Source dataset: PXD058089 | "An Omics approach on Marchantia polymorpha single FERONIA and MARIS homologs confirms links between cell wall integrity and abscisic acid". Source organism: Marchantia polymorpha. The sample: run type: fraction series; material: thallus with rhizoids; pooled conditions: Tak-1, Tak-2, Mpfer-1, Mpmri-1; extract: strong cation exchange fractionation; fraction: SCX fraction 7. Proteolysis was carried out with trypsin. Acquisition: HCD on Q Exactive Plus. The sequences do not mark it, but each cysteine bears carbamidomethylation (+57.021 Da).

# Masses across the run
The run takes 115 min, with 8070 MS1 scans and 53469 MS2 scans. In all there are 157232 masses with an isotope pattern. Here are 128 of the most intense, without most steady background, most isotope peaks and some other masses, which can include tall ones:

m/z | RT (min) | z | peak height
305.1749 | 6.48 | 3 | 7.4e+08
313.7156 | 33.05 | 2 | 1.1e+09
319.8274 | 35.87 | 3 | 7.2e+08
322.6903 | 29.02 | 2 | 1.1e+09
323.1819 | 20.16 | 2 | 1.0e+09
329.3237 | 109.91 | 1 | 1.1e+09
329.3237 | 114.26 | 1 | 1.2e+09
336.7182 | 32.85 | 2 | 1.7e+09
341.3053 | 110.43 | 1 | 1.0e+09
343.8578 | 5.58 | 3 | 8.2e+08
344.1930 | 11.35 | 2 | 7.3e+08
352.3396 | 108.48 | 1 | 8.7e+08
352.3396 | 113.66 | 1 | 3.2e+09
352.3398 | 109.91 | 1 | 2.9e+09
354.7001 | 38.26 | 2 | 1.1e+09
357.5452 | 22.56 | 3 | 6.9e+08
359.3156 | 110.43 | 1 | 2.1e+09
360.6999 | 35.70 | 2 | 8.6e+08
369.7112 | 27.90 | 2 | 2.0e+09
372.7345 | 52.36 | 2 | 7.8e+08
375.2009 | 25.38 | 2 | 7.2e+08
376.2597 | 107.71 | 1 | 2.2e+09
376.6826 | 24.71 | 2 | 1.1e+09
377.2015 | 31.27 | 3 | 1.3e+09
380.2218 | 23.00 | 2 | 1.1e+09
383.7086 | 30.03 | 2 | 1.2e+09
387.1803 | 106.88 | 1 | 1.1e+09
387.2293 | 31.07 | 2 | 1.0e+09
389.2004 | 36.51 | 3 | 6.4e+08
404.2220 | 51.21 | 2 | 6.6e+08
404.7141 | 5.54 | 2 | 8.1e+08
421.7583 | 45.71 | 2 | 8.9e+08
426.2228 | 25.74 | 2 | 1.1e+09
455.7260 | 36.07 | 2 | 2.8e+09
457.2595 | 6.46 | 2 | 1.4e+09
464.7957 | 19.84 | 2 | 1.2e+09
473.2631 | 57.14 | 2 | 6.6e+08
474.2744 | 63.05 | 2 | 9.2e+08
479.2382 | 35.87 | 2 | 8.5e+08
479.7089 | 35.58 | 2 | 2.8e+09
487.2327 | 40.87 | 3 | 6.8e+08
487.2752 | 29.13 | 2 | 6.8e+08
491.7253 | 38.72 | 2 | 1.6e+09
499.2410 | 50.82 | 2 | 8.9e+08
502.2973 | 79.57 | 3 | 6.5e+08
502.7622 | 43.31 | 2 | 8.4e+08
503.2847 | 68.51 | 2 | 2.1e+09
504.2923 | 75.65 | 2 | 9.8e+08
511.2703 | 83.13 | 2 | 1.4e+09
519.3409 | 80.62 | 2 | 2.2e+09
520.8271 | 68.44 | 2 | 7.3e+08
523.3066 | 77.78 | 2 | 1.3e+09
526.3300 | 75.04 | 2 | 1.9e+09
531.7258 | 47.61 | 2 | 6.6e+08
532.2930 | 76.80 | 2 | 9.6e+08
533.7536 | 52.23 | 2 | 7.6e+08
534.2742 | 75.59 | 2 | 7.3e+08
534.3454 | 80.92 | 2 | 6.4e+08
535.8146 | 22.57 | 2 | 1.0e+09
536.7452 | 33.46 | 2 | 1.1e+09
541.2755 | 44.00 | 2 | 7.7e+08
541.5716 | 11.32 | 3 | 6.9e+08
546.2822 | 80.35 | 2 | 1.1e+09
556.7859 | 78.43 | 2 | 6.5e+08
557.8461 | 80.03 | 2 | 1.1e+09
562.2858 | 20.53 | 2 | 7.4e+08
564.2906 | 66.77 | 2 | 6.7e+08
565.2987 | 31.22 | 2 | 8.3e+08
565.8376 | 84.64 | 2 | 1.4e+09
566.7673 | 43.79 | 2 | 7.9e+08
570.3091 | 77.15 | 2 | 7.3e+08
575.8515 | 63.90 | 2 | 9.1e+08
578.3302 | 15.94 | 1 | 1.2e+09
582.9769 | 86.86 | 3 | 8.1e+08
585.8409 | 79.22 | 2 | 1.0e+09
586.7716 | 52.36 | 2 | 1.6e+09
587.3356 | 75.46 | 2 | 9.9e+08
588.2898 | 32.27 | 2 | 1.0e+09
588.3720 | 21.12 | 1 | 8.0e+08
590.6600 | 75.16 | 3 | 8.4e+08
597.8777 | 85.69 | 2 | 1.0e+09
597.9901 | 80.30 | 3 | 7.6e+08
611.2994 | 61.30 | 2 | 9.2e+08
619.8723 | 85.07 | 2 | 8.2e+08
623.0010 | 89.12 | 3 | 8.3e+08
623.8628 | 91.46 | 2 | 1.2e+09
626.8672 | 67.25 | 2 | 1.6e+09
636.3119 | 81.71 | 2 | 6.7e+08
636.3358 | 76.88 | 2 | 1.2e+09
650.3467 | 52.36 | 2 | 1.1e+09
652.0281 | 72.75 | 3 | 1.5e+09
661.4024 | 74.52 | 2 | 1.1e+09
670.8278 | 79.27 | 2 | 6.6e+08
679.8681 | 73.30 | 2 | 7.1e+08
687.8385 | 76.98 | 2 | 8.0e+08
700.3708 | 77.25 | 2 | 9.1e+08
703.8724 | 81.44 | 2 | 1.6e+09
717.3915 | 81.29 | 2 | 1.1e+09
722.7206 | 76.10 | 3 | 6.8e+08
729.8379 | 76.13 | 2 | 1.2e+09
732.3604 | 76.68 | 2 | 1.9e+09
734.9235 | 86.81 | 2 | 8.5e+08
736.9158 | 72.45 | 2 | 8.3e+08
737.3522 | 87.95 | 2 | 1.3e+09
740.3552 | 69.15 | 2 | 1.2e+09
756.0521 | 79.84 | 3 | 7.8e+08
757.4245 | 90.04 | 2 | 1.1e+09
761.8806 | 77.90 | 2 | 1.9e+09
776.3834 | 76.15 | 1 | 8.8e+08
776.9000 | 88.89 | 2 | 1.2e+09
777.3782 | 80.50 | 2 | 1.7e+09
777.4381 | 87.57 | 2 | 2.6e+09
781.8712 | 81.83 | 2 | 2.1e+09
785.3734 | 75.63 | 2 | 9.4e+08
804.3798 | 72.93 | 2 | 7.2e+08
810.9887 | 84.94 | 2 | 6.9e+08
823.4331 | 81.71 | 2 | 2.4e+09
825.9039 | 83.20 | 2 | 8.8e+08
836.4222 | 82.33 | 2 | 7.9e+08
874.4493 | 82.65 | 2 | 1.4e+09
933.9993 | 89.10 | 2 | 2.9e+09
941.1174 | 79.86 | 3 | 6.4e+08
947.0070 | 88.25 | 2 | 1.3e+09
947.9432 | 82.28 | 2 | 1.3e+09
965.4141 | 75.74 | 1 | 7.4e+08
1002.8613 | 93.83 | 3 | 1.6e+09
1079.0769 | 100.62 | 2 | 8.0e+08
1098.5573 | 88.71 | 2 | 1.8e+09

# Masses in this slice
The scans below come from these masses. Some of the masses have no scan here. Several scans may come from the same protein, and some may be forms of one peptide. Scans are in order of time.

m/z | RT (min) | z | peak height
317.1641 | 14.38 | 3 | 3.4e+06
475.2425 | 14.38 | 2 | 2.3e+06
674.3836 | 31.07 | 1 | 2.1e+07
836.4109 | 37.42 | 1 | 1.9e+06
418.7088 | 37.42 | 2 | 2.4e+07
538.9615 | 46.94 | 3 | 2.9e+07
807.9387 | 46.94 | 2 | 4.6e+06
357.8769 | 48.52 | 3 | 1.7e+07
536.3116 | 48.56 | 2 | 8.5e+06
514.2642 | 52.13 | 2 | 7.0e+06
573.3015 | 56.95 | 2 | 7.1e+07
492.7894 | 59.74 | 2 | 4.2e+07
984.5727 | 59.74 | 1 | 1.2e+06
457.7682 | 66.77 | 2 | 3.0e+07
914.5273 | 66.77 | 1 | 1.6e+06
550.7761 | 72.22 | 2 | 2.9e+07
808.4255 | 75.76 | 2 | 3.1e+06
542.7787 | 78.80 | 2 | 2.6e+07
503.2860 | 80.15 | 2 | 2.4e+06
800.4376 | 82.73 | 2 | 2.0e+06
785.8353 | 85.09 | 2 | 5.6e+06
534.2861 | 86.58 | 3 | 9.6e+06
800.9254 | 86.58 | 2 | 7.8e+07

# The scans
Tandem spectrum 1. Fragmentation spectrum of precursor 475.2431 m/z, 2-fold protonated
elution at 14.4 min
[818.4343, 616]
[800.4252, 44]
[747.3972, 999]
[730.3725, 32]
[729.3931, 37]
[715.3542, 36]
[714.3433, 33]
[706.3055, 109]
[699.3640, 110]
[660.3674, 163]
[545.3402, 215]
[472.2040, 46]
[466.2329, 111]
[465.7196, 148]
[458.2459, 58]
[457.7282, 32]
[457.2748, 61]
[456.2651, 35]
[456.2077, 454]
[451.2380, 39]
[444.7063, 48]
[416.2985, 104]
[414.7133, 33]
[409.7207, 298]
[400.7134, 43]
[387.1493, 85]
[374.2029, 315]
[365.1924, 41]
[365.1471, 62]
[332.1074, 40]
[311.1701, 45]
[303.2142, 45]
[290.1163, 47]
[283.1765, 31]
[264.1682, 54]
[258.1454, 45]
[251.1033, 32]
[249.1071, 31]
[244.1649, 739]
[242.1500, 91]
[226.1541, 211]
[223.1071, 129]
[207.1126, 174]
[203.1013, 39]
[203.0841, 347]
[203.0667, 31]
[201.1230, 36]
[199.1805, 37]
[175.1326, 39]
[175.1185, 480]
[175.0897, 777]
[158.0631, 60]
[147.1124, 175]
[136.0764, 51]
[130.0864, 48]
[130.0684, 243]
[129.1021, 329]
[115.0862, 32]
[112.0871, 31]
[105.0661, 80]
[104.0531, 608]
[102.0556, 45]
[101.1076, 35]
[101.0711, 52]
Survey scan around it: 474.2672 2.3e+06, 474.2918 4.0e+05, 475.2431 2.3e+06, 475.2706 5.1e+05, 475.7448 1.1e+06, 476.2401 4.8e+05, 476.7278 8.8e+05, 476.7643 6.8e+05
Identified fragments: y1 +R at 175.1185, y2 +K at 303.2142, y3 +I at 416.2985, y4 +E at 545.3402, y5 +D at 660.3674, y6 +S at 747.3972, y6 2+ at 374.2029, y7 +A at 818.4343, y7 2+ at 409.7207, b2 +MA at 203.0841, b3 +S at 290.1163, y4-H2O 2+ at 264.1682, y6-H2O at 729.3931, y6-NH3 at 730.3725, y7-H2O at 800.4252, y7-H2O 2+ at 400.7134, a2 at 175.0897, prec-H2O 2+ at 466.2329, internal SD at 203.0667, internal SDE at 332.1074, imm K at 101.1076, imm E at 102.0556, imm M at 104.0531, imm R-NH3 at 112.0871
Peptide call: MASDEIKR [0.99]
From: PCI domain-containing protein (AXG93_1923s1850, A0A176VCI3)

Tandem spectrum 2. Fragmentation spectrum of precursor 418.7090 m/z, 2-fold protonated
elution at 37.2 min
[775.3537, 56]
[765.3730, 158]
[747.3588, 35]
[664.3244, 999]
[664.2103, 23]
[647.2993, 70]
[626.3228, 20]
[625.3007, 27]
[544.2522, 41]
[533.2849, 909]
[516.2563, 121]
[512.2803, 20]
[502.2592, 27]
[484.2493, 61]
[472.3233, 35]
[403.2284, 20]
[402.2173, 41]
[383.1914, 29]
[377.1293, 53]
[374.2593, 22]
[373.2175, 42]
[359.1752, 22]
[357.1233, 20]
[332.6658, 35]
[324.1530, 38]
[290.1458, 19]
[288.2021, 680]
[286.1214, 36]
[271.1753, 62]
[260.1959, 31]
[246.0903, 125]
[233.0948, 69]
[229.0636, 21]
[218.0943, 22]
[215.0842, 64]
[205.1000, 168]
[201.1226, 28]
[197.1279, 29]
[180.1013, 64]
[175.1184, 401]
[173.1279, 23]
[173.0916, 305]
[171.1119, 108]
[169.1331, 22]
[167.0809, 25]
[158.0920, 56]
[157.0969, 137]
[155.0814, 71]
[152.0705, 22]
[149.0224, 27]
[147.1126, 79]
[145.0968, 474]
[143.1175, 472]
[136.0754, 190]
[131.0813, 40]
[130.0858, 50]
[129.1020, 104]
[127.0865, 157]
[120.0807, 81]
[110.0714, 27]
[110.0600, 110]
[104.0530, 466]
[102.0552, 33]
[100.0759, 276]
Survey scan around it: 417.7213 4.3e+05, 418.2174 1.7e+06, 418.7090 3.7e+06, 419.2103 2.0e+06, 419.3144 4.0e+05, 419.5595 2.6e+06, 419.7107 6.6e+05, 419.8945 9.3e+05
Identified fragments: y1 +R at 175.1184, y2 +L at 288.2021, y4 +NM at 533.2849, y5 +M at 664.3244, y5 2+ at 332.6658, y6 +T at 765.3730, y6 2+ at 383.1914, b2 +AT at 173.0916, y1-NH3 at 158.0920, y2-NH3 at 271.1753, y3-NH3 at 402.2173, y4-NH3 at 516.2563, y5-NH3 at 647.2993, y5-NH3 2+ at 324.1530, y6-H2O at 747.3588, b2-H2O at 155.0814, b3-H2O at 286.1214, a2 at 145.0968, internal TM-CO at 205.1000, internal TM-H2O at 215.0842, internal MN-CO at 218.0943, internal TM at 233.0948, internal MN at 246.0903, internal NML at 359.1752, internal MNM at 377.1293, imm M at 104.0530
Peptide call: ATMNMLR [0.99]
From: Ribosomal protein L30 ferredoxin-like fold domain-containing protein (AXG93_4492s1460, A0A176W789)

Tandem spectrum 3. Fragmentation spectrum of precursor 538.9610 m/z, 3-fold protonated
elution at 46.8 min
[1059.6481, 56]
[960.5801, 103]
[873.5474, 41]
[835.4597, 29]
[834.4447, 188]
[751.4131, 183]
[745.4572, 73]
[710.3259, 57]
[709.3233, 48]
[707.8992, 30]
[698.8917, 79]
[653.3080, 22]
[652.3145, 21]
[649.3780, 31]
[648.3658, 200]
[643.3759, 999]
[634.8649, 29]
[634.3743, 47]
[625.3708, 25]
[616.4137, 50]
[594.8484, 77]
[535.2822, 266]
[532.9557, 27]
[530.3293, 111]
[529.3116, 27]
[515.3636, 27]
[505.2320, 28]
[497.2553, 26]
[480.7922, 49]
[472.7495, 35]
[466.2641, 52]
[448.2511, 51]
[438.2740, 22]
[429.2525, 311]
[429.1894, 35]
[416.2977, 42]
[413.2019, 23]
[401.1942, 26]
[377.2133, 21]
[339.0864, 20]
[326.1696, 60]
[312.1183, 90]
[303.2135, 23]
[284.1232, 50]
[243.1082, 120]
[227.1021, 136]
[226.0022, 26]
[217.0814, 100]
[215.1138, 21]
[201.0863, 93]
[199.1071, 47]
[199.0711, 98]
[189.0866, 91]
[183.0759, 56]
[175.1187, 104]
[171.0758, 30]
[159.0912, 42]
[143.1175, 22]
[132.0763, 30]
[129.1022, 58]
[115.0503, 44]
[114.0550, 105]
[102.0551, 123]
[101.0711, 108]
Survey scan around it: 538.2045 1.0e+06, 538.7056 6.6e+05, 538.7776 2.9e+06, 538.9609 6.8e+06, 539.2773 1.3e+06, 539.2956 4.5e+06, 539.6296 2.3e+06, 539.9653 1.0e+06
Identified fragments: y1 +R at 175.1187, y2 +K at 303.2135, y3 +L at 416.2977, y4 +V at 515.3636, y5 +T at 616.4137, y6 +E at 745.4572, y7 +K at 873.5474, y8 +S at 960.5801, y8 2+ at 480.7922, y9 +V at 1059.6481, y9 2+ at 530.3293, y10 2+ +E at 594.8484, y11 2+ +P at 643.3759, y11 3+ at 429.2525, y12 2+ +E at 707.8992, y13 2+ +S at 751.4131, b1 +[Acetyl]-A at 114.0550, b2 +S at 201.0863, y11-H2O 2+ at 634.3743, y11-NH3 2+ at 634.8649, y12-H2O 2+ at 698.8917, b2-H2O at 183.0759, b3-H2O at 312.1183, prec-H2O 3+ at 532.9557, internal SE-CO at 189.0866, internal SE-H2O at 199.0711, internal EP-CO at 199.1071, internal SE at 217.0814, internal EP at 227.1021, internal PEV at 326.1696, internal PEVS at 413.2019, imm E at 102.0551
Peptide call: [Acetyl]-ASEPEVSKETVLKR [0.99]
From: V-type proton ATPase subunit H (AXG93_4201s1610, A0A176WBA2)

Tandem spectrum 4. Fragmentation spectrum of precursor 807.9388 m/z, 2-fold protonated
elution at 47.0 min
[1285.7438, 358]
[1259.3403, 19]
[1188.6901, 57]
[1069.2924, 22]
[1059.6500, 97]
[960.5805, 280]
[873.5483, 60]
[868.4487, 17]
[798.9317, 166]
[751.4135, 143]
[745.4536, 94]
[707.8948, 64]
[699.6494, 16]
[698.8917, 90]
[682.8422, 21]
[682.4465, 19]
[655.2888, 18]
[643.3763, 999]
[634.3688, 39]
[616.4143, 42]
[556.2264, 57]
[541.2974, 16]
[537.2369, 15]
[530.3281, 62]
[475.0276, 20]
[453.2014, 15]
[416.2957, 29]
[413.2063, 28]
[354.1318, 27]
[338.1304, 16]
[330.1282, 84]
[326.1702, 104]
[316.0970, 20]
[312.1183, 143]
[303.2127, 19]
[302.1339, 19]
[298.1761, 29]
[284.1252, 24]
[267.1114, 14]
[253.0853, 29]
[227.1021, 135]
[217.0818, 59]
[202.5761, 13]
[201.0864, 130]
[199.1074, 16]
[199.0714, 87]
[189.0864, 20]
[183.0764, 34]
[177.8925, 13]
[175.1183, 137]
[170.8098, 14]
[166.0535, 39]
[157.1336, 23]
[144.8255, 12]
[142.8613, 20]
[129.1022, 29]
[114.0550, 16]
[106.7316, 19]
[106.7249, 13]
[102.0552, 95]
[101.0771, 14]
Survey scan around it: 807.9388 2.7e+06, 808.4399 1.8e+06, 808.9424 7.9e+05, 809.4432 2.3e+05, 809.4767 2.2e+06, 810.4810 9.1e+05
Same neutral mass as scan 3, in a different charge state and at about the same time. The peaks in common include scan 3's y6, y7, y8, y9, y9 2+, y11 2+, y12 2+ and y13 2+.
Identified fragments: y1 +R at 175.1183, y2 +K at 303.2127, y3 +L at 416.2957, y5 +TV at 616.4143, y6 +E at 745.4536, y7 +K at 873.5483, y8 +S at 960.5805, y9 +V at 1059.6500, y9 2+ at 530.3281, y10 +E at 1188.6901, y11 +P at 1285.7438, y11 2+ at 643.3763, y12 2+ +E at 707.8948, y13 2+ +S at 751.4135, b1 +[Acetyl]-A at 114.0550, b2 +S at 201.0864, b3 +E at 330.1282, b5 +PE at 556.2264, b6 +V at 655.2888, y11-H2O 2+ at 634.3688, y12-H2O 2+ at 698.8917, b2-H2O at 183.0764, b3-H2O at 312.1183, a3 at 302.1339, prec-H2O 2+ at 798.9317, internal SE-CO at 189.0864, internal SE-H2O at 199.0714, internal EP-CO at 199.1074, internal SE at 217.0818, internal EP at 227.1021, internal PEV at 326.1702, internal PEVSK at 541.2974, imm E at 102.0552
Peptide call: [Acetyl]-ASEPEVSKETVLKR [0.99]
From: V-type proton ATPase subunit H (AXG93_4201s1610, A0A176WBA2)

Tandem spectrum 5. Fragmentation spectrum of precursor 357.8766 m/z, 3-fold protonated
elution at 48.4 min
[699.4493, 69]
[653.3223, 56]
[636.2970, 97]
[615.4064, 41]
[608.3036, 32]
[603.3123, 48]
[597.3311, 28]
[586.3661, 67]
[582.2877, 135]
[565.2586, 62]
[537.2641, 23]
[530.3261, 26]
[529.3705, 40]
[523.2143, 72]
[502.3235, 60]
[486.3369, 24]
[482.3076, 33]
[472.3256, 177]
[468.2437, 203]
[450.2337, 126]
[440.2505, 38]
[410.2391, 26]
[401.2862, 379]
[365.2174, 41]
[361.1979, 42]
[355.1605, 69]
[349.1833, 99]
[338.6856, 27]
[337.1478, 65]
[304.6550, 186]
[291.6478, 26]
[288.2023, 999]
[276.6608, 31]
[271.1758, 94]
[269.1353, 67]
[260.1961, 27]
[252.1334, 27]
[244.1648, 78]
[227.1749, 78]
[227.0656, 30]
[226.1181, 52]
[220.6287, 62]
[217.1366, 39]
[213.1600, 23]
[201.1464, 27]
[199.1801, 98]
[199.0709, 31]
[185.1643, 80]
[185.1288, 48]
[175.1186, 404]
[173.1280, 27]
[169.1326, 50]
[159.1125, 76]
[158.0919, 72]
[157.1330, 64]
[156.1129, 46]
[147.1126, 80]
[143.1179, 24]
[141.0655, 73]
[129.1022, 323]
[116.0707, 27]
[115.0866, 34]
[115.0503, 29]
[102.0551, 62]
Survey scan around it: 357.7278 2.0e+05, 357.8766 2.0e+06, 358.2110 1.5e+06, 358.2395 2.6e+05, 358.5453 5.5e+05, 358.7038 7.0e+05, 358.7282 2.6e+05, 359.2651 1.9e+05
Identified fragments: y1 +R at 175.1186, y2 +I at 288.2023, y3 +L at 401.2862, y3 2+ at 201.1464, y4 +A at 472.3256, y5 +N at 586.3661, y6 +L at 699.4493, y1-NH3 at 158.0919, y2-NH3 at 271.1758, b2-H2O at 227.0656, b3-H2O at 355.1605, b4-H2O at 468.2437, b5-H2O at 582.2877, b5-H2O 2+ at 291.6478, b6-H2O at 653.3223, b8-H2O 2+ at 440.2505, a1 at 102.0551, internal AL-CO at 157.1330, internal AL at 185.1288, internal LI-CO at 199.1801, internal LI at 227.1749
Peptide call: EDKLNALIR [0.99]
From: Ribosomal protein L30 ferredoxin-like fold domain-containing protein (AXG93_4492s1460, A0A176W789)

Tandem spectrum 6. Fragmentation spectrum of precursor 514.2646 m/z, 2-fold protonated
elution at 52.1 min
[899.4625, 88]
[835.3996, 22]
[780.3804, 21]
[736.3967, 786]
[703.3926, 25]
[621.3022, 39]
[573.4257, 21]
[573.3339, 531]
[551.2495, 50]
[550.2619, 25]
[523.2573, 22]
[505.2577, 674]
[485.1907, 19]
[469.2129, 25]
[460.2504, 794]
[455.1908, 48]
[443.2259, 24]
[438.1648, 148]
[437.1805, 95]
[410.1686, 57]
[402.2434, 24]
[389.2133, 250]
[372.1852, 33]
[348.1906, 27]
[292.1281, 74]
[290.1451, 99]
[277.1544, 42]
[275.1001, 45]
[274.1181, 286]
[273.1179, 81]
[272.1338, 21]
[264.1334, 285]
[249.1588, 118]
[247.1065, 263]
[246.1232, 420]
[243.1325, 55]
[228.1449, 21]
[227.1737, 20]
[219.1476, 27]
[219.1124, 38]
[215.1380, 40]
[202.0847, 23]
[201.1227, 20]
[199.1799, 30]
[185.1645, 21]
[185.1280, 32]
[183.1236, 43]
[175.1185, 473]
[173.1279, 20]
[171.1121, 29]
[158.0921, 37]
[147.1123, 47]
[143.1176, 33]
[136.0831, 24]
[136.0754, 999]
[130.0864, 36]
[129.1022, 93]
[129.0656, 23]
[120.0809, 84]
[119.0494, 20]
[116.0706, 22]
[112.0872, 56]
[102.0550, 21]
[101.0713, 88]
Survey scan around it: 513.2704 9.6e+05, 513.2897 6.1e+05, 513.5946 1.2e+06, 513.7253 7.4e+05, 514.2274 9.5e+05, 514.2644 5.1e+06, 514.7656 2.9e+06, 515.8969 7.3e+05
Identified fragments: y1 +R at 175.1185, y2 +D at 290.1451, y3 +V at 389.2133, y4 +A at 460.2504, y5 +L at 573.3339, y6 +Y at 736.3967, y7 +Y at 899.4625, b2 +QY at 292.1281, b3 +Y at 455.1908, y1-NH3 at 158.0921, y2-H2O at 272.1338, y2-NH3 at 273.1179, y3-NH3 at 372.1852, y4-NH3 at 443.2259, b2-H2O at 274.1181, b2-NH3 at 275.1001, b3-H2O at 437.1805, b3-NH3 at 438.1648, b4-H2O at 550.2619, b4-NH3 at 551.2495, b5-H2O at 621.3022, b7-H2O at 835.3996, a1 at 101.0713, a2 at 264.1334, prec-H2O 2+ at 505.2577, internal AV-CO at 143.1176, internal AV at 171.1121, internal LA at 185.1280, internal YL-CO at 249.1588, internal YL at 277.1544, internal YLA at 348.1906, imm R-NH3 at 112.0872, imm Y at 136.0754
Peptide call: QYYLAVDR [0.99]
From: Helicase C-terminal domain-containing protein (AXG93_773s1050, A0A176W9V2)

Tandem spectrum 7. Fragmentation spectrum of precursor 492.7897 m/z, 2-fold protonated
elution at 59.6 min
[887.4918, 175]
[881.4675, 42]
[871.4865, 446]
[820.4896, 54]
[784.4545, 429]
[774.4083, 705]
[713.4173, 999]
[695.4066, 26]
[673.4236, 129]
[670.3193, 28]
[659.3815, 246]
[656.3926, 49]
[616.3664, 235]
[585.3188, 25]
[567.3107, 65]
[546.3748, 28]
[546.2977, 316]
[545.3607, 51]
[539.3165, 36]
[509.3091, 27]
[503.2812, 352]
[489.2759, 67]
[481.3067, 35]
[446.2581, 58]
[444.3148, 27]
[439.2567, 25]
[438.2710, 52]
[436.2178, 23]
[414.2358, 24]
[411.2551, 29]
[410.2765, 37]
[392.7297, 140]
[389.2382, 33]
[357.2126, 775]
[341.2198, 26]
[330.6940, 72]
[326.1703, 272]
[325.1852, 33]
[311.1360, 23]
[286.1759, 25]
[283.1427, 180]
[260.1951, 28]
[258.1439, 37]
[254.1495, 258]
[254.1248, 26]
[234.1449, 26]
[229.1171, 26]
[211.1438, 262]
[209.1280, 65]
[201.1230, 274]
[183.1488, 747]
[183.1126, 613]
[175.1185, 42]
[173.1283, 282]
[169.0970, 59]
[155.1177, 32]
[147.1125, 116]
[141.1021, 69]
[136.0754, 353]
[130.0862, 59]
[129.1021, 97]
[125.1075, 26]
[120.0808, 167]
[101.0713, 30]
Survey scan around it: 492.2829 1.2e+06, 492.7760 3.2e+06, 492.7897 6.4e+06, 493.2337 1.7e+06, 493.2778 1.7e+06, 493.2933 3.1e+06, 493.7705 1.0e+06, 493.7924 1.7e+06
Identified fragments: y1 +K at 147.1125, y3 +LE at 389.2382, y4 +G at 446.2581, y5 +G at 503.2812, y6 +L at 616.3664, y7 +P at 713.4173, y7 2+ at 357.2126, y8 +A at 784.4545, y8 2+ at 392.7297, y9 +S at 871.4865, b2 +LS at 201.1230, b6 at 539.3165, y1-H2O at 129.1021, y1-NH3 at 130.0862, y2-H2O at 258.1439, y7-H2O at 695.4066, b2-H2O at 183.1126, b3-H2O at 254.1495, a2 at 173.1283, internal AP-CO at 141.1021, internal AP at 169.0970, internal PL-CO at 183.1488, internal PL at 211.1438, internal PLGG at 325.1852, internal LGGL at 341.2198, internal PLGGL at 438.2710, internal PLGGLE at 567.3107
Peptide call: LSAPLGGLEK [0.99]
From: Ribosomal protein L30 ferredoxin-like fold domain-containing protein (AXG93_4492s1460, A0A176W789)

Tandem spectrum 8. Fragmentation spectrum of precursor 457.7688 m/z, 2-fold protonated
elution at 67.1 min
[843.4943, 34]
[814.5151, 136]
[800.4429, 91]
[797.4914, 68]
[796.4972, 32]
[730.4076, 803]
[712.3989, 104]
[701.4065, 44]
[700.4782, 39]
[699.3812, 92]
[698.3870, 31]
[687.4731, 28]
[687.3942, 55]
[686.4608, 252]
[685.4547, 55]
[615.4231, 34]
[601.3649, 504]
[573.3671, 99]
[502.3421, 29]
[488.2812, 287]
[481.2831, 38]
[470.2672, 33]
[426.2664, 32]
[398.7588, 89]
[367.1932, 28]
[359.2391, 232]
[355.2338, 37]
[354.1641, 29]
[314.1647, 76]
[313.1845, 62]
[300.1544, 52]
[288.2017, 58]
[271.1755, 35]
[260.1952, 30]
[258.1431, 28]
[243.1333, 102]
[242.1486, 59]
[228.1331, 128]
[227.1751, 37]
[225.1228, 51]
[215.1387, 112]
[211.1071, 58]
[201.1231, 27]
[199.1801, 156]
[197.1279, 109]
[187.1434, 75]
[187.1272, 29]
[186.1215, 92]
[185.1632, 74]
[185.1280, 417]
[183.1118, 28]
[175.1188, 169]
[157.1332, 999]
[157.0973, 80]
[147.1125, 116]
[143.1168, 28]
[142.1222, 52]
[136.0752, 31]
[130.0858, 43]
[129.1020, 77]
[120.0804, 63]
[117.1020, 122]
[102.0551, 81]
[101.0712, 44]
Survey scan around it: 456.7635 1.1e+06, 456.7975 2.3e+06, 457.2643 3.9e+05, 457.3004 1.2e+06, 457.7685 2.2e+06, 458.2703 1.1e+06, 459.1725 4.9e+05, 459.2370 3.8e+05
Identified fragments: y1 +R at 175.1188, y2 +L at 288.2017, y3 +A at 359.2391, y4 +E at 488.2812, y5 +L at 601.3649, y6 +E at 730.4076, y7 +L at 843.4943, b2 +AL at 185.1280, y2-NH3 at 271.1755, y4-H2O at 470.2672, y6-H2O at 712.3989, a2 at 157.1332, internal LE-CO at 215.1387, internal LE-H2O at 225.1228, internal LE at 243.1333, imm E at 102.0551
Peptide call: ALELEALR [0.99]
From: PCI domain-containing protein (AXG93_1923s1850, A0A176VCI3)

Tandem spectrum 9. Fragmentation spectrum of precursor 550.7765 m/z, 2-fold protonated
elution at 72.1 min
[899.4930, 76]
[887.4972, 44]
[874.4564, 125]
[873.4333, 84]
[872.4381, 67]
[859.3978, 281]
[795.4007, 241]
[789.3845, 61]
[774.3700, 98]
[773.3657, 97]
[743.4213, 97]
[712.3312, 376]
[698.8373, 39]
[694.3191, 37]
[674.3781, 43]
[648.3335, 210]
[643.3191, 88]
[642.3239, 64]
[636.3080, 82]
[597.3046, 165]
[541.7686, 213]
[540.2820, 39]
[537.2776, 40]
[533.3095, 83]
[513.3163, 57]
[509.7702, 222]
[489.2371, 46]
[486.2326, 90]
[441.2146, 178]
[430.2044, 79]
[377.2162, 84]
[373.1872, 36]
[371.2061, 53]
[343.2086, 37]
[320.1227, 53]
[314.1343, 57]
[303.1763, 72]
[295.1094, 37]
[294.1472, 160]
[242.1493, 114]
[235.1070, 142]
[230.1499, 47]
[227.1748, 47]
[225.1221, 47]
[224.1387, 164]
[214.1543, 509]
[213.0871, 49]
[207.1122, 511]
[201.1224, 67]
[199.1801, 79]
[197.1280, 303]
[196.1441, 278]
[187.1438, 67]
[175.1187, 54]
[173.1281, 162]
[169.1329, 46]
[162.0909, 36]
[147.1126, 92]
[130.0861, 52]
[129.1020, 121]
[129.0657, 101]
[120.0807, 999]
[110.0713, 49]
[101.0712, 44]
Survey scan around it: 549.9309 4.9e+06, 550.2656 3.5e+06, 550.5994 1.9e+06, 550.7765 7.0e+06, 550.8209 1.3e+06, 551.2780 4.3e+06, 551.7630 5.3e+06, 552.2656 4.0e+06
Identified fragments: y1 +K at 147.1126, y2 +M[Oxidation] at 294.1472, y3 +F at 441.2146, y4 +V at 540.2820, y5 +G at 597.3046, y6 +N[Deamidated] at 712.3312, y7 +F at 859.3978, y7 2+ at 430.2044, b2 +QI at 242.1493, y1-H2O at 129.1020, y1-NH3 at 130.0861, y2-CH4SO at 230.1499, y3-CH4SO at 377.2162, y5-CH4SO at 533.3095, y6-CH4SO at 648.3335, y7-CH4SO at 795.4007, b2-H2O at 224.1387, b2-NH3 at 225.1221, b3-H2O at 371.2061, b4-H2O at 486.2326, b6-H2O at 642.3239, b7-H2O at 789.3845, a1 at 101.0712, a2 at 214.1543, prec-H2O 2+ at 541.7686, internal FM[Oxidation] at 295.1094, internal FN[Deamidated]G at 320.1227, imm F at 120.0807
Peptide call: QIFN[Deamidated]GVFM[Oxidation]K [0.99]
From: Ribosomal protein L30 ferredoxin-like fold domain-containing protein (AXG93_4492s1460, A0A176W789)

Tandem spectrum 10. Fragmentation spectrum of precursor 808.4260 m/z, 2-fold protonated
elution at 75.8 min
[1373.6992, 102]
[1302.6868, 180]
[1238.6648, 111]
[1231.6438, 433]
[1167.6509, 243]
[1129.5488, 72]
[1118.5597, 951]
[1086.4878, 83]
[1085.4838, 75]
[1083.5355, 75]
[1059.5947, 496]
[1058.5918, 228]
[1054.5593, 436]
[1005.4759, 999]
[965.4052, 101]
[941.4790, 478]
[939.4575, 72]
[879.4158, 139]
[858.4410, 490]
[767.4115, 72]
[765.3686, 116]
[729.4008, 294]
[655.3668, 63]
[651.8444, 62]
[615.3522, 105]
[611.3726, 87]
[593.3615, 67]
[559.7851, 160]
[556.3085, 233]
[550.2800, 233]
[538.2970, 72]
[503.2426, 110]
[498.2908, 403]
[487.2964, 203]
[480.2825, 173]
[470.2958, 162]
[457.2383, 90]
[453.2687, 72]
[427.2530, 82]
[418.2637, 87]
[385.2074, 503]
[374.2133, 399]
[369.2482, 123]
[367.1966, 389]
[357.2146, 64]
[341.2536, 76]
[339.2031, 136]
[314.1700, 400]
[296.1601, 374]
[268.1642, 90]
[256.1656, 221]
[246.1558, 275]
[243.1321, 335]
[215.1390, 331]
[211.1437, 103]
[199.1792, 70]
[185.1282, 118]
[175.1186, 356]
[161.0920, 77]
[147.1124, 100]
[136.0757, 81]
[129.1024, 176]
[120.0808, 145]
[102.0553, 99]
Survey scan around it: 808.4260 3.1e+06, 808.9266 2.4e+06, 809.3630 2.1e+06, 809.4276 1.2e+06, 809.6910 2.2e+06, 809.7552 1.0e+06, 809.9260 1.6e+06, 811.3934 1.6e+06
Identified fragments: y1 +R at 175.1186, y2 +A at 246.1558, y3 +Q at 374.2133, y4 +I at 487.2964, y5 +Q at 615.3522, y6 +N at 729.4008, y7 +E at 858.4410, y8 +M[Oxidation] at 1005.4759, y8 2+ at 503.2426, y9 +I at 1118.5597, y9 2+ at 559.7851, y10 +L at 1231.6438, y11 +A at 1302.6868, y11 2+ at 651.8444, b2 +EL at 243.1321, b3 +A at 314.1700, b4 +A at 385.2074, b5 +L at 498.2908, b6 +I at 611.3726, b10 at 1129.5488, y8-CH4SO at 941.4790, y9-CH4SO at 1054.5593, y10-CH4SO at 1167.6509, b3-H2O at 296.1601, b4-H2O at 367.1966, b5-H2O at 480.2825, b6-H2O at 593.3615, a1 at 102.0553, a2 at 215.1390, a4 at 357.2146, a5 at 470.2958, internal LA at 185.1282, internal LAA at 256.1656, internal LAAL at 369.2482
Peptide call: ELAALIM[Oxidation]ENQIQAR [0.99]
From: PCI domain-containing protein (AXG93_1923s1850, A0A176VCI3)

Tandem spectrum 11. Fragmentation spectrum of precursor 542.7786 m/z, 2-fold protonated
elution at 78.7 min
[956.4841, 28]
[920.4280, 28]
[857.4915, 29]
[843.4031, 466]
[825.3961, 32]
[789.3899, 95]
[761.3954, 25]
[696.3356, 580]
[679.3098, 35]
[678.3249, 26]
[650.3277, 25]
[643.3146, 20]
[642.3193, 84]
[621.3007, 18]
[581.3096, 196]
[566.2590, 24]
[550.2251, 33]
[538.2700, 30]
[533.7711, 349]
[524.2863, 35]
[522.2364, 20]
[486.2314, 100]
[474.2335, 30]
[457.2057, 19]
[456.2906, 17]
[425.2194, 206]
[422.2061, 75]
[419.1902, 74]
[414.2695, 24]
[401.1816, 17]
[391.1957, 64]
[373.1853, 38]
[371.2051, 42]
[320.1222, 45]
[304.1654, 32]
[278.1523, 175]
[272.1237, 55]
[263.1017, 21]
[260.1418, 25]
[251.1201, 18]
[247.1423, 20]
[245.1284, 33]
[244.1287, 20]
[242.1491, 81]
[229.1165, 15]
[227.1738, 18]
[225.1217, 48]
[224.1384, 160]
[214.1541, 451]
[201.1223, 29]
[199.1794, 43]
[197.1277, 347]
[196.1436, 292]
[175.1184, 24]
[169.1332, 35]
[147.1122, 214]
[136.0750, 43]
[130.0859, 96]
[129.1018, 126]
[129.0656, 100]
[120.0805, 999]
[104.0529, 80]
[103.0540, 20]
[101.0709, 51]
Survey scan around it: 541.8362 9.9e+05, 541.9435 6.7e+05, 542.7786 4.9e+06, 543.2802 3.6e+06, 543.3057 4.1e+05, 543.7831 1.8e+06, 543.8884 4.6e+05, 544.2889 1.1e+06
Against scan 9, this peptide measures about 16.00 Da lighter. Shared peaks include that scan's b2 and y1. Shifted by that mass: that scan's y2 to 278.1523, y3 to 425.2194, y4 to 524.2863, y5 to 581.3096, y6 to 696.3356.
Identified fragments: y1 +K at 147.1122, y2 +M at 278.1523, y3 +F at 425.2194, y4 +V at 524.2863, y5 +G at 581.3096, y6 +N[Deamidated] at 696.3356, y7 +F at 843.4031, y7 2+ at 422.2061, y8 +I at 956.4841, b2 +QI at 242.1491, y1-H2O at 129.1018, y1-NH3 at 130.0859, y2-H2O at 260.1418, y6-NH3 at 679.3098, b2-H2O at 224.1384, b2-NH3 at 225.1217, b3-H2O at 371.2051, b4-H2O at 486.2314, b6-H2O at 642.3193, b7-H2O at 789.3899, b8-H2O at 920.4280, a1 at 101.0709, a2 at 214.1541, prec-H2O 2+ at 533.7711, internal VF at 247.1423, internal FN[Deamidated] at 263.1017, internal N[Deamidated]GV at 272.1237, internal GVF at 304.1654, internal FN[Deamidated]G at 320.1222, internal FN[Deamidated]GV at 419.1902, imm M at 104.0529, imm F at 120.0805
Peptide call: QIFN[Deamidated]GVFMK [0.99]
From: Ribosomal protein L30 ferredoxin-like fold domain-containing protein (AXG93_4492s1460, A0A176W789)

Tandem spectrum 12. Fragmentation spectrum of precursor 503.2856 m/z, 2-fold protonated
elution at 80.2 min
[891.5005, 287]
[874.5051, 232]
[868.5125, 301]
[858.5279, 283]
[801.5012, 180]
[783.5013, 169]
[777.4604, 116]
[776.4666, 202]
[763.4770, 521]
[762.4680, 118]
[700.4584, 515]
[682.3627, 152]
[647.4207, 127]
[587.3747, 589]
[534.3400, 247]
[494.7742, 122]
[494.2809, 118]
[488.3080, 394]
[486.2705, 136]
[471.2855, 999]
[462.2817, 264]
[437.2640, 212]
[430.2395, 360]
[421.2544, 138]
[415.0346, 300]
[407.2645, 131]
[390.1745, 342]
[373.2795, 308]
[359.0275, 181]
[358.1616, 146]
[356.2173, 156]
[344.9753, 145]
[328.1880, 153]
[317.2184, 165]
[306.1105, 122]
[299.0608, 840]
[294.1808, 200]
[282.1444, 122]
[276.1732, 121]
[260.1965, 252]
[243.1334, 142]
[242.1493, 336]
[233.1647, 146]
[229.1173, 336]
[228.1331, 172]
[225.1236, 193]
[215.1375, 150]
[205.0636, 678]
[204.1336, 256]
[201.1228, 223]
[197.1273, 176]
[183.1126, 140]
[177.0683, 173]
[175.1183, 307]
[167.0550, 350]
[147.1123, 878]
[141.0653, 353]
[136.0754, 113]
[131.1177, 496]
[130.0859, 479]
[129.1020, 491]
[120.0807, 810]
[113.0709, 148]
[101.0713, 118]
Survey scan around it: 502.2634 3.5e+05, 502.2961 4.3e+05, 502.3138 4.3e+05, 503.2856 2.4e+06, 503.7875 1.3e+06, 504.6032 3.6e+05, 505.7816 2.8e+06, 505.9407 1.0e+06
Identified fragments: y1 +K at 147.1123, y2 +L at 260.1965, y3 +L at 373.2795, y4 +D at 488.3080, y5 +V at 587.3747, y6 +L at 700.4584, y7 +T at 801.5012, y8 +G at 858.5279, b2 +M[Oxidation]G at 205.0636, b3 +T at 306.1105, y1-H2O at 129.1020, y1-NH3 at 130.0859, y7-H2O at 783.5013, y8-NH3 2+ at 421.2544, b2-CH4SO at 141.0653, a2 at 177.0683, prec-CH4SO 2+ at 471.2855, prec-H2O 2+ at 494.2809, prec-NH3 2+ at 494.7742, internal LVD at 328.1880
Peptide call: M[Oxidation]GTLVDLLK [0.99]
From: Helicase C-terminal domain-containing protein (AXG93_773s1050, A0A176W9V2)

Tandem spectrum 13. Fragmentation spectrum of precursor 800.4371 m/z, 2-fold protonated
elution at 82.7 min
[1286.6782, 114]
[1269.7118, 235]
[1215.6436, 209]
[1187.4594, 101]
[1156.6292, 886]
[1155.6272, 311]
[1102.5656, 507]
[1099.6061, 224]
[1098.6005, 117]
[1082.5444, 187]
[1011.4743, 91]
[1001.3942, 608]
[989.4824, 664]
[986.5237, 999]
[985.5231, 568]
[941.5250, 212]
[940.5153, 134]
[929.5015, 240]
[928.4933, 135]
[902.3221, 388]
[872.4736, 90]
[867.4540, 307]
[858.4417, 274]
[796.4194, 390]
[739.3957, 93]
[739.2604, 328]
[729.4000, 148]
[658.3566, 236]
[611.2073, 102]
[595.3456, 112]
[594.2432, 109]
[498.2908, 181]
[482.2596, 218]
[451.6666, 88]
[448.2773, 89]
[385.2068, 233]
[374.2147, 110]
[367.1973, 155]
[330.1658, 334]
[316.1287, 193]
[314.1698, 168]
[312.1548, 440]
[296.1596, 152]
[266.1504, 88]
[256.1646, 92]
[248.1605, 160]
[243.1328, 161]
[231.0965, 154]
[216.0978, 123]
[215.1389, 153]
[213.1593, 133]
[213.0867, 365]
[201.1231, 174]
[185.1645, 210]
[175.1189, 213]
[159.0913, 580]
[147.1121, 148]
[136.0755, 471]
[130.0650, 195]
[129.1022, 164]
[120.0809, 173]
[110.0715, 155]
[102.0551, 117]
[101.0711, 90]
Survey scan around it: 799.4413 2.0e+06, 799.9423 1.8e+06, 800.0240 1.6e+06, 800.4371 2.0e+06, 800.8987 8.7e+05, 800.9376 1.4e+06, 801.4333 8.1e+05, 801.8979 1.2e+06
Relative to scan 10, the neutral mass is about 15.98 Da lighter. The peaks in common include scan 10's b2, b3, b4, b5, y1, y3, y6 and y7. Moved by the same mass: scan 10's y8 to 989.4824, y9 to 1102.5656, y10 to 1215.6436.
Identified fragments: y1 +R at 175.1189, y3 +QA at 374.2147, y6 +NQI at 729.4000, y7 +E at 858.4417, y8 +M at 989.4824, y9 +I at 1102.5656, y10 +L at 1215.6436, y11 +A at 1286.6782, b2 +EL at 243.1328, b3 +A at 314.1698, b4 +A at 385.2068, b5 +L at 498.2908, b3-H2O at 296.1596, b4-H2O at 367.1973, a1 at 102.0551, a2 at 215.1389, internal LAA at 256.1646, imm Q at 101.0711
Peptide call: ELAALIMENQIQAR [0.90]
From: PCI domain-containing protein (AXG93_1923s1850, A0A176VCI3)

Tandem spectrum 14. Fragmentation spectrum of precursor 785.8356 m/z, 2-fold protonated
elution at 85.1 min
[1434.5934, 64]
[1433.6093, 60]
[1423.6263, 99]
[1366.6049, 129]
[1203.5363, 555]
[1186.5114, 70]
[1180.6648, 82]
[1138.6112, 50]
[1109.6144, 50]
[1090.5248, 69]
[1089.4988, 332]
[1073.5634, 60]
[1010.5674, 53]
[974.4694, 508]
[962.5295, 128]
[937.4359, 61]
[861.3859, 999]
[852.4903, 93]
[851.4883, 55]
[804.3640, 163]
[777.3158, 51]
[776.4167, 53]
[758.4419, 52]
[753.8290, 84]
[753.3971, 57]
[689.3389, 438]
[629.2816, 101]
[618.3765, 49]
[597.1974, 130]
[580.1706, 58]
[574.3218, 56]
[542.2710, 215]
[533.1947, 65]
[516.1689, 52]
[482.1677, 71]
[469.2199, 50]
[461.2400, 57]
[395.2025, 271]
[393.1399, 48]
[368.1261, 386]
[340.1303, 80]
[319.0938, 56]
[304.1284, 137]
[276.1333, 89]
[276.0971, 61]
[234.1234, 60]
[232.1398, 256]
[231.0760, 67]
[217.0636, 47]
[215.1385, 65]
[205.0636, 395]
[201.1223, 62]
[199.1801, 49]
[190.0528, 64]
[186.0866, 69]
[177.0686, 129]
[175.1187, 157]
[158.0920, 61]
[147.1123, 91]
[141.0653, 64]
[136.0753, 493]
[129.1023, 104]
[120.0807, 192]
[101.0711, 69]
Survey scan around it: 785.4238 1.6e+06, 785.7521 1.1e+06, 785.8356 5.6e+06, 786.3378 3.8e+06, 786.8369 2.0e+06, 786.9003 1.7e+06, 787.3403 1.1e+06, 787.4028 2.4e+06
Identified fragments: y1 +R at 175.1187, y2 +G at 232.1398, y3 +Y at 395.2025, y4 +F at 542.2710, y5 +F at 689.3389, y6 +D at 804.3640, y7 +G at 861.3859, y8 +L at 974.4694, y9 +D at 1089.4988, y10 +N at 1203.5363, y11 +Y at 1366.6049, y12 +G at 1423.6263, b2 +M[Oxidation]G at 205.0636, b3 +Y at 368.1261, b4 +N at 482.1677, b5 +D at 597.1974, y1-NH3 at 158.0920, y10-NH3 at 1186.5114, b2-CH4SO at 141.0653, b3-CH4SO at 304.1284, b5-CH4SO at 533.1947, b5-NH3 at 580.1706, a2 at 177.0686, a3 at 340.1303, prec-CH4SO 2+ at 753.8290, prec-NH3 2+ at 777.3158, internal YND at 393.1399, imm F at 120.0807, imm Y at 136.0753
Peptide call: M[Oxidation]GYNDLGDFFYGR [0.99]
From: PCI domain-containing protein (AXG93_1923s1850, A0A176VCI3)
Likely co-fragmented peptide: NAEKDAPPNLTLQGFAIIDQAK (3+, m/z 785.42): y1 at 147.1123, b2 at 186.0866, y5 at 574.3218, y7 at 758.4419, b9 at 937.4359, y9 at 962.5295

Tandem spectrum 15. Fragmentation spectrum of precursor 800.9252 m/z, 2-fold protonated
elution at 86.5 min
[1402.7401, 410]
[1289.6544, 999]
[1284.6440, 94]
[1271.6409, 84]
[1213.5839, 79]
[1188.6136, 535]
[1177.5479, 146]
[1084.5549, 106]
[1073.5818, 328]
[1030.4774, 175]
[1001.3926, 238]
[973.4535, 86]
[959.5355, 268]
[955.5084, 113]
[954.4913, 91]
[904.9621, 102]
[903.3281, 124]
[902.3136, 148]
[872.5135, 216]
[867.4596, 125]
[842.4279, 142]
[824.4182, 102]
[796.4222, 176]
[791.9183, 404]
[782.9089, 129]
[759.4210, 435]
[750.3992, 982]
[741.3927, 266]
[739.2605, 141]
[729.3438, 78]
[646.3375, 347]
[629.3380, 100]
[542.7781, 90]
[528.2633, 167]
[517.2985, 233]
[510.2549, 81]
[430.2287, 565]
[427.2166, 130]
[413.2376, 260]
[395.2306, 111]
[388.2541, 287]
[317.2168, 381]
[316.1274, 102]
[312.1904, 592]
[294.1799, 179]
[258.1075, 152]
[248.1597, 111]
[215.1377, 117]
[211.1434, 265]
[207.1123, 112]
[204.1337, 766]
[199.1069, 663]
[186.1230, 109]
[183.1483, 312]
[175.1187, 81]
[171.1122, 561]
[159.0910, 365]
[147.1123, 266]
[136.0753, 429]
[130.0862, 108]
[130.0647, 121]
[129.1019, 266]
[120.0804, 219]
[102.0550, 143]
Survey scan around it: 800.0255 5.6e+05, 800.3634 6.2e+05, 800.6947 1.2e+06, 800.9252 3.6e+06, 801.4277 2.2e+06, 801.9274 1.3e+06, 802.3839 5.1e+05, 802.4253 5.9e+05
Identified fragments: y1 +K at 147.1123, y2 +G at 204.1337, y3 +L at 317.2168, y4 +A at 388.2541, y5 +E at 517.2985, y6 +E at 646.3375, y7 +I at 759.4210, y8 +I at 872.5135, y9 +S at 959.5355, y10 +N at 1073.5818, y11 +D at 1188.6136, y12 +T at 1289.6544, y13 +L at 1402.7401, y14 2+ +P at 750.3992, b2 +TP at 199.1069, b3 +L at 312.1904, b4 +T at 413.2376, b5 +D at 528.2633, b7 +NS at 729.3438, b8 +I at 842.4279, b9 +I at 955.5084, b10 +E at 1084.5549, b11 +E at 1213.5839, b12 +A at 1284.6440, y1-H2O at 129.1019, y1-NH3 at 130.0862, y2-H2O at 186.1230, y12-H2O at 1271.6409, y14-H2O 2+ at 741.3927, b3-H2O at 294.1799, b4-H2O at 395.2306, b5-H2O at 510.2549, b8-H2O at 824.4182, a2 at 171.1122, prec-H2O 2+ at 791.9183, internal PL-CO at 183.1483, internal PL at 211.1434, internal LT at 215.1377, internal PLTD at 427.2166, imm E at 102.0550
Peptide call: TPLTDNSIIEEALGK [0.99]
From: Ribosomal protein L30 ferredoxin-like fold domain-containing protein (AXG93_4492s1460, A0A176W789)

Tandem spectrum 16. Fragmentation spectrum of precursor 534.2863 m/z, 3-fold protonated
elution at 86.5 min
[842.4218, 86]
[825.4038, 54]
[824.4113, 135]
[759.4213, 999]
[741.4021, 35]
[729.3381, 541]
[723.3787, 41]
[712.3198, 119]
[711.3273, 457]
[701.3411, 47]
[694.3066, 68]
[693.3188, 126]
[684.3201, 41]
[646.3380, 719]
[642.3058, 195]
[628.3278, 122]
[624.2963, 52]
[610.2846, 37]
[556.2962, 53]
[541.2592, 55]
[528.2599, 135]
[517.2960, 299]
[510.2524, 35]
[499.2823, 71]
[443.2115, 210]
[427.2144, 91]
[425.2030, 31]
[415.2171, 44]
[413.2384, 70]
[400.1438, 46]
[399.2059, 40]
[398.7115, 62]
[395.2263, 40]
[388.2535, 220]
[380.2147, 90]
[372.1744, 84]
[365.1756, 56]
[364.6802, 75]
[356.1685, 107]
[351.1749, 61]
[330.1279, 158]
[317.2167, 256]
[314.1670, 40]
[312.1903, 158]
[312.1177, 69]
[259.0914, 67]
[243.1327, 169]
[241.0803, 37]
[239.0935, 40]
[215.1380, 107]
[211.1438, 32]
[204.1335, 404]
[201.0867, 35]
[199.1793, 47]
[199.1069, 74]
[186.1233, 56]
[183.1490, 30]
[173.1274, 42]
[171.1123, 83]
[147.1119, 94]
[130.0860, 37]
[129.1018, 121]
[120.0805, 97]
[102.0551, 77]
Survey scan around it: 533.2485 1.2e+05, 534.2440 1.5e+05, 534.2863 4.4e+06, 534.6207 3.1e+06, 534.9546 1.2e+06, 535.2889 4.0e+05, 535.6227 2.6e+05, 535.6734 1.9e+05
Same neutral mass as scan 15, at another charge and at about the same time. The peaks in common include that scan's b8, y1, y2, y3, y4, y5, y6 and y7.
Identified fragments: y1 +K at 147.1119, y2 +G at 204.1335, y3 +L at 317.2167, y4 +A at 388.2535, y5 +E at 517.2960, y6 +E at 646.3380, y7 +I at 759.4213, y7 2+ at 380.2147, b2 +TP at 199.1069, b3 +L at 312.1903, b4 +T at 413.2384, b5 +D at 528.2599, b6 +N at 642.3058, b7 +S at 729.3381, b8 +I at 842.4218, y1-H2O at 129.1018, y1-NH3 at 130.0860, y2-H2O at 186.1233, y5-H2O at 499.2823, y6-H2O at 628.3278, b4-H2O at 395.2263, b5-H2O at 510.2524, b6-H2O at 624.2963, b7-H2O at 711.3273, b8-H2O at 824.4113, a2 at 171.1123, a7 at 701.3411, internal PL-CO at 183.1490, internal EA at 201.0867, internal PL at 211.1438, internal LT at 215.1380, internal EE-H2O at 241.0803, internal IE at 243.1327, internal EE at 259.0914, internal EEA-H2O at 312.1177, internal EAL at 314.1670, internal EEA at 330.1279, internal IEE at 372.1744, internal PLTD at 427.2144, internal IEEA at 443.2115, internal PLTDN at 541.2592, imm E at 102.0551
Peptide call: TPLTDNSIIEEALGK [0.98]
From: Ribosomal protein L30 ferredoxin-like fold domain-containing protein (AXG93_4492s1460, A0A176W789)

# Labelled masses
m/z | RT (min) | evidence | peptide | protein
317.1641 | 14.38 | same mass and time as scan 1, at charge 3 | MASDEIKR | PCI domain-containing protein (A0A176VCI3)
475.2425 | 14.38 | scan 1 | MASDEIKR | PCI domain-containing protein (A0A176VCI3)
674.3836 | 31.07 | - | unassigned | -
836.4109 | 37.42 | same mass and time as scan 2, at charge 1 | ATMNMLR | Ribosomal protein L30 ferredoxin-like fold domain-containing protein (A0A176W789)
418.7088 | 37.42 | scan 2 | ATMNMLR | Ribosomal protein L30 ferredoxin-like fold domain-containing protein (A0A176W789)
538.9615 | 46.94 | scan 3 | [Acetyl]-ASEPEVSKETVLKR | V-type proton ATPase subunit H (A0A176WBA2)
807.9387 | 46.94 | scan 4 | [Acetyl]-ASEPEVSKETVLKR | V-type proton ATPase subunit H (A0A176WBA2)
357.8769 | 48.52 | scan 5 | EDKLNALIR | Ribosomal protein L30 ferredoxin-like fold domain-containing protein (A0A176W789)
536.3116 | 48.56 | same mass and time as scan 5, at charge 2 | EDKLNALIR | Ribosomal protein L30 ferredoxin-like fold domain-containing protein (A0A176W789)
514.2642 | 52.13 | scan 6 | QYYLAVDR | Helicase C-terminal domain-containing protein (A0A176W9V2)
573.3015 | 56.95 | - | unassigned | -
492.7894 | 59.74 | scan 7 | LSAPLGGLEK | Ribosomal protein L30 ferredoxin-like fold domain-containing protein (A0A176W789)
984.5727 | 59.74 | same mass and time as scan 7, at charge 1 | LSAPLGGLEK | Ribosomal protein L30 ferredoxin-like fold domain-containing protein (A0A176W789)
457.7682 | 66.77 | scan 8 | ALELEALR | PCI domain-containing protein (A0A176VCI3)
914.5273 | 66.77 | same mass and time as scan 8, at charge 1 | ALELEALR | PCI domain-containing protein (A0A176VCI3)
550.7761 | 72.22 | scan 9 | QIFN[Deamidated]GVFM[Oxidation]K | Ribosomal protein L30 ferredoxin-like fold domain-containing protein (A0A176W789)
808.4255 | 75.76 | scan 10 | ELAALIM[Oxidation]ENQIQAR | PCI domain-containing protein (A0A176VCI3)
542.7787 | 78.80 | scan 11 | QIFN[Deamidated]GVFMK | Ribosomal protein L30 ferredoxin-like fold domain-containing protein (A0A176W789)
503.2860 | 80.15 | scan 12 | M[Oxidation]GTLVDLLK | Helicase C-terminal domain-containing protein (A0A176W9V2)
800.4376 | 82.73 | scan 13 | ELAALIMENQIQAR | PCI domain-containing protein (A0A176VCI3)
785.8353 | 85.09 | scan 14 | M[Oxidation]GYNDLGDFFYGR | PCI domain-containing protein (A0A176VCI3)
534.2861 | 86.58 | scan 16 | TPLTDNSIIEEALGK | Ribosomal protein L30 ferredoxin-like fold domain-containing protein (A0A176W789)
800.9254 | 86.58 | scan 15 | TPLTDNSIIEEALGK | Ribosomal protein L30 ferredoxin-like fold domain-containing protein (A0A176W789)

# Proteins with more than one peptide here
- Scans 1, 8, 10, 13 and 14: 4 peptides of PCI domain-containing protein (AXG93_1923s1850, A0A176VCI3). These scans cover residues 75-90, 151-163 and 383-396 of its 469 residues.
- Scans 2, 5, 7, 9, 11, 15 and 16: 5 peptides of Ribosomal protein L30 ferredoxin-like fold domain-containing protein (AXG93_4492s1460, A0A176W789). These scans cover residues 113-121, 125-131, 164-178, 210-219 and 234-242 of its 245 residues.
- Scans 6 and 12: 2 peptides of Helicase C-terminal domain-containing protein (AXG93_773s1050, A0A176W9V2). These scans cover residues 22-29 and 34-42 of its 239 residues.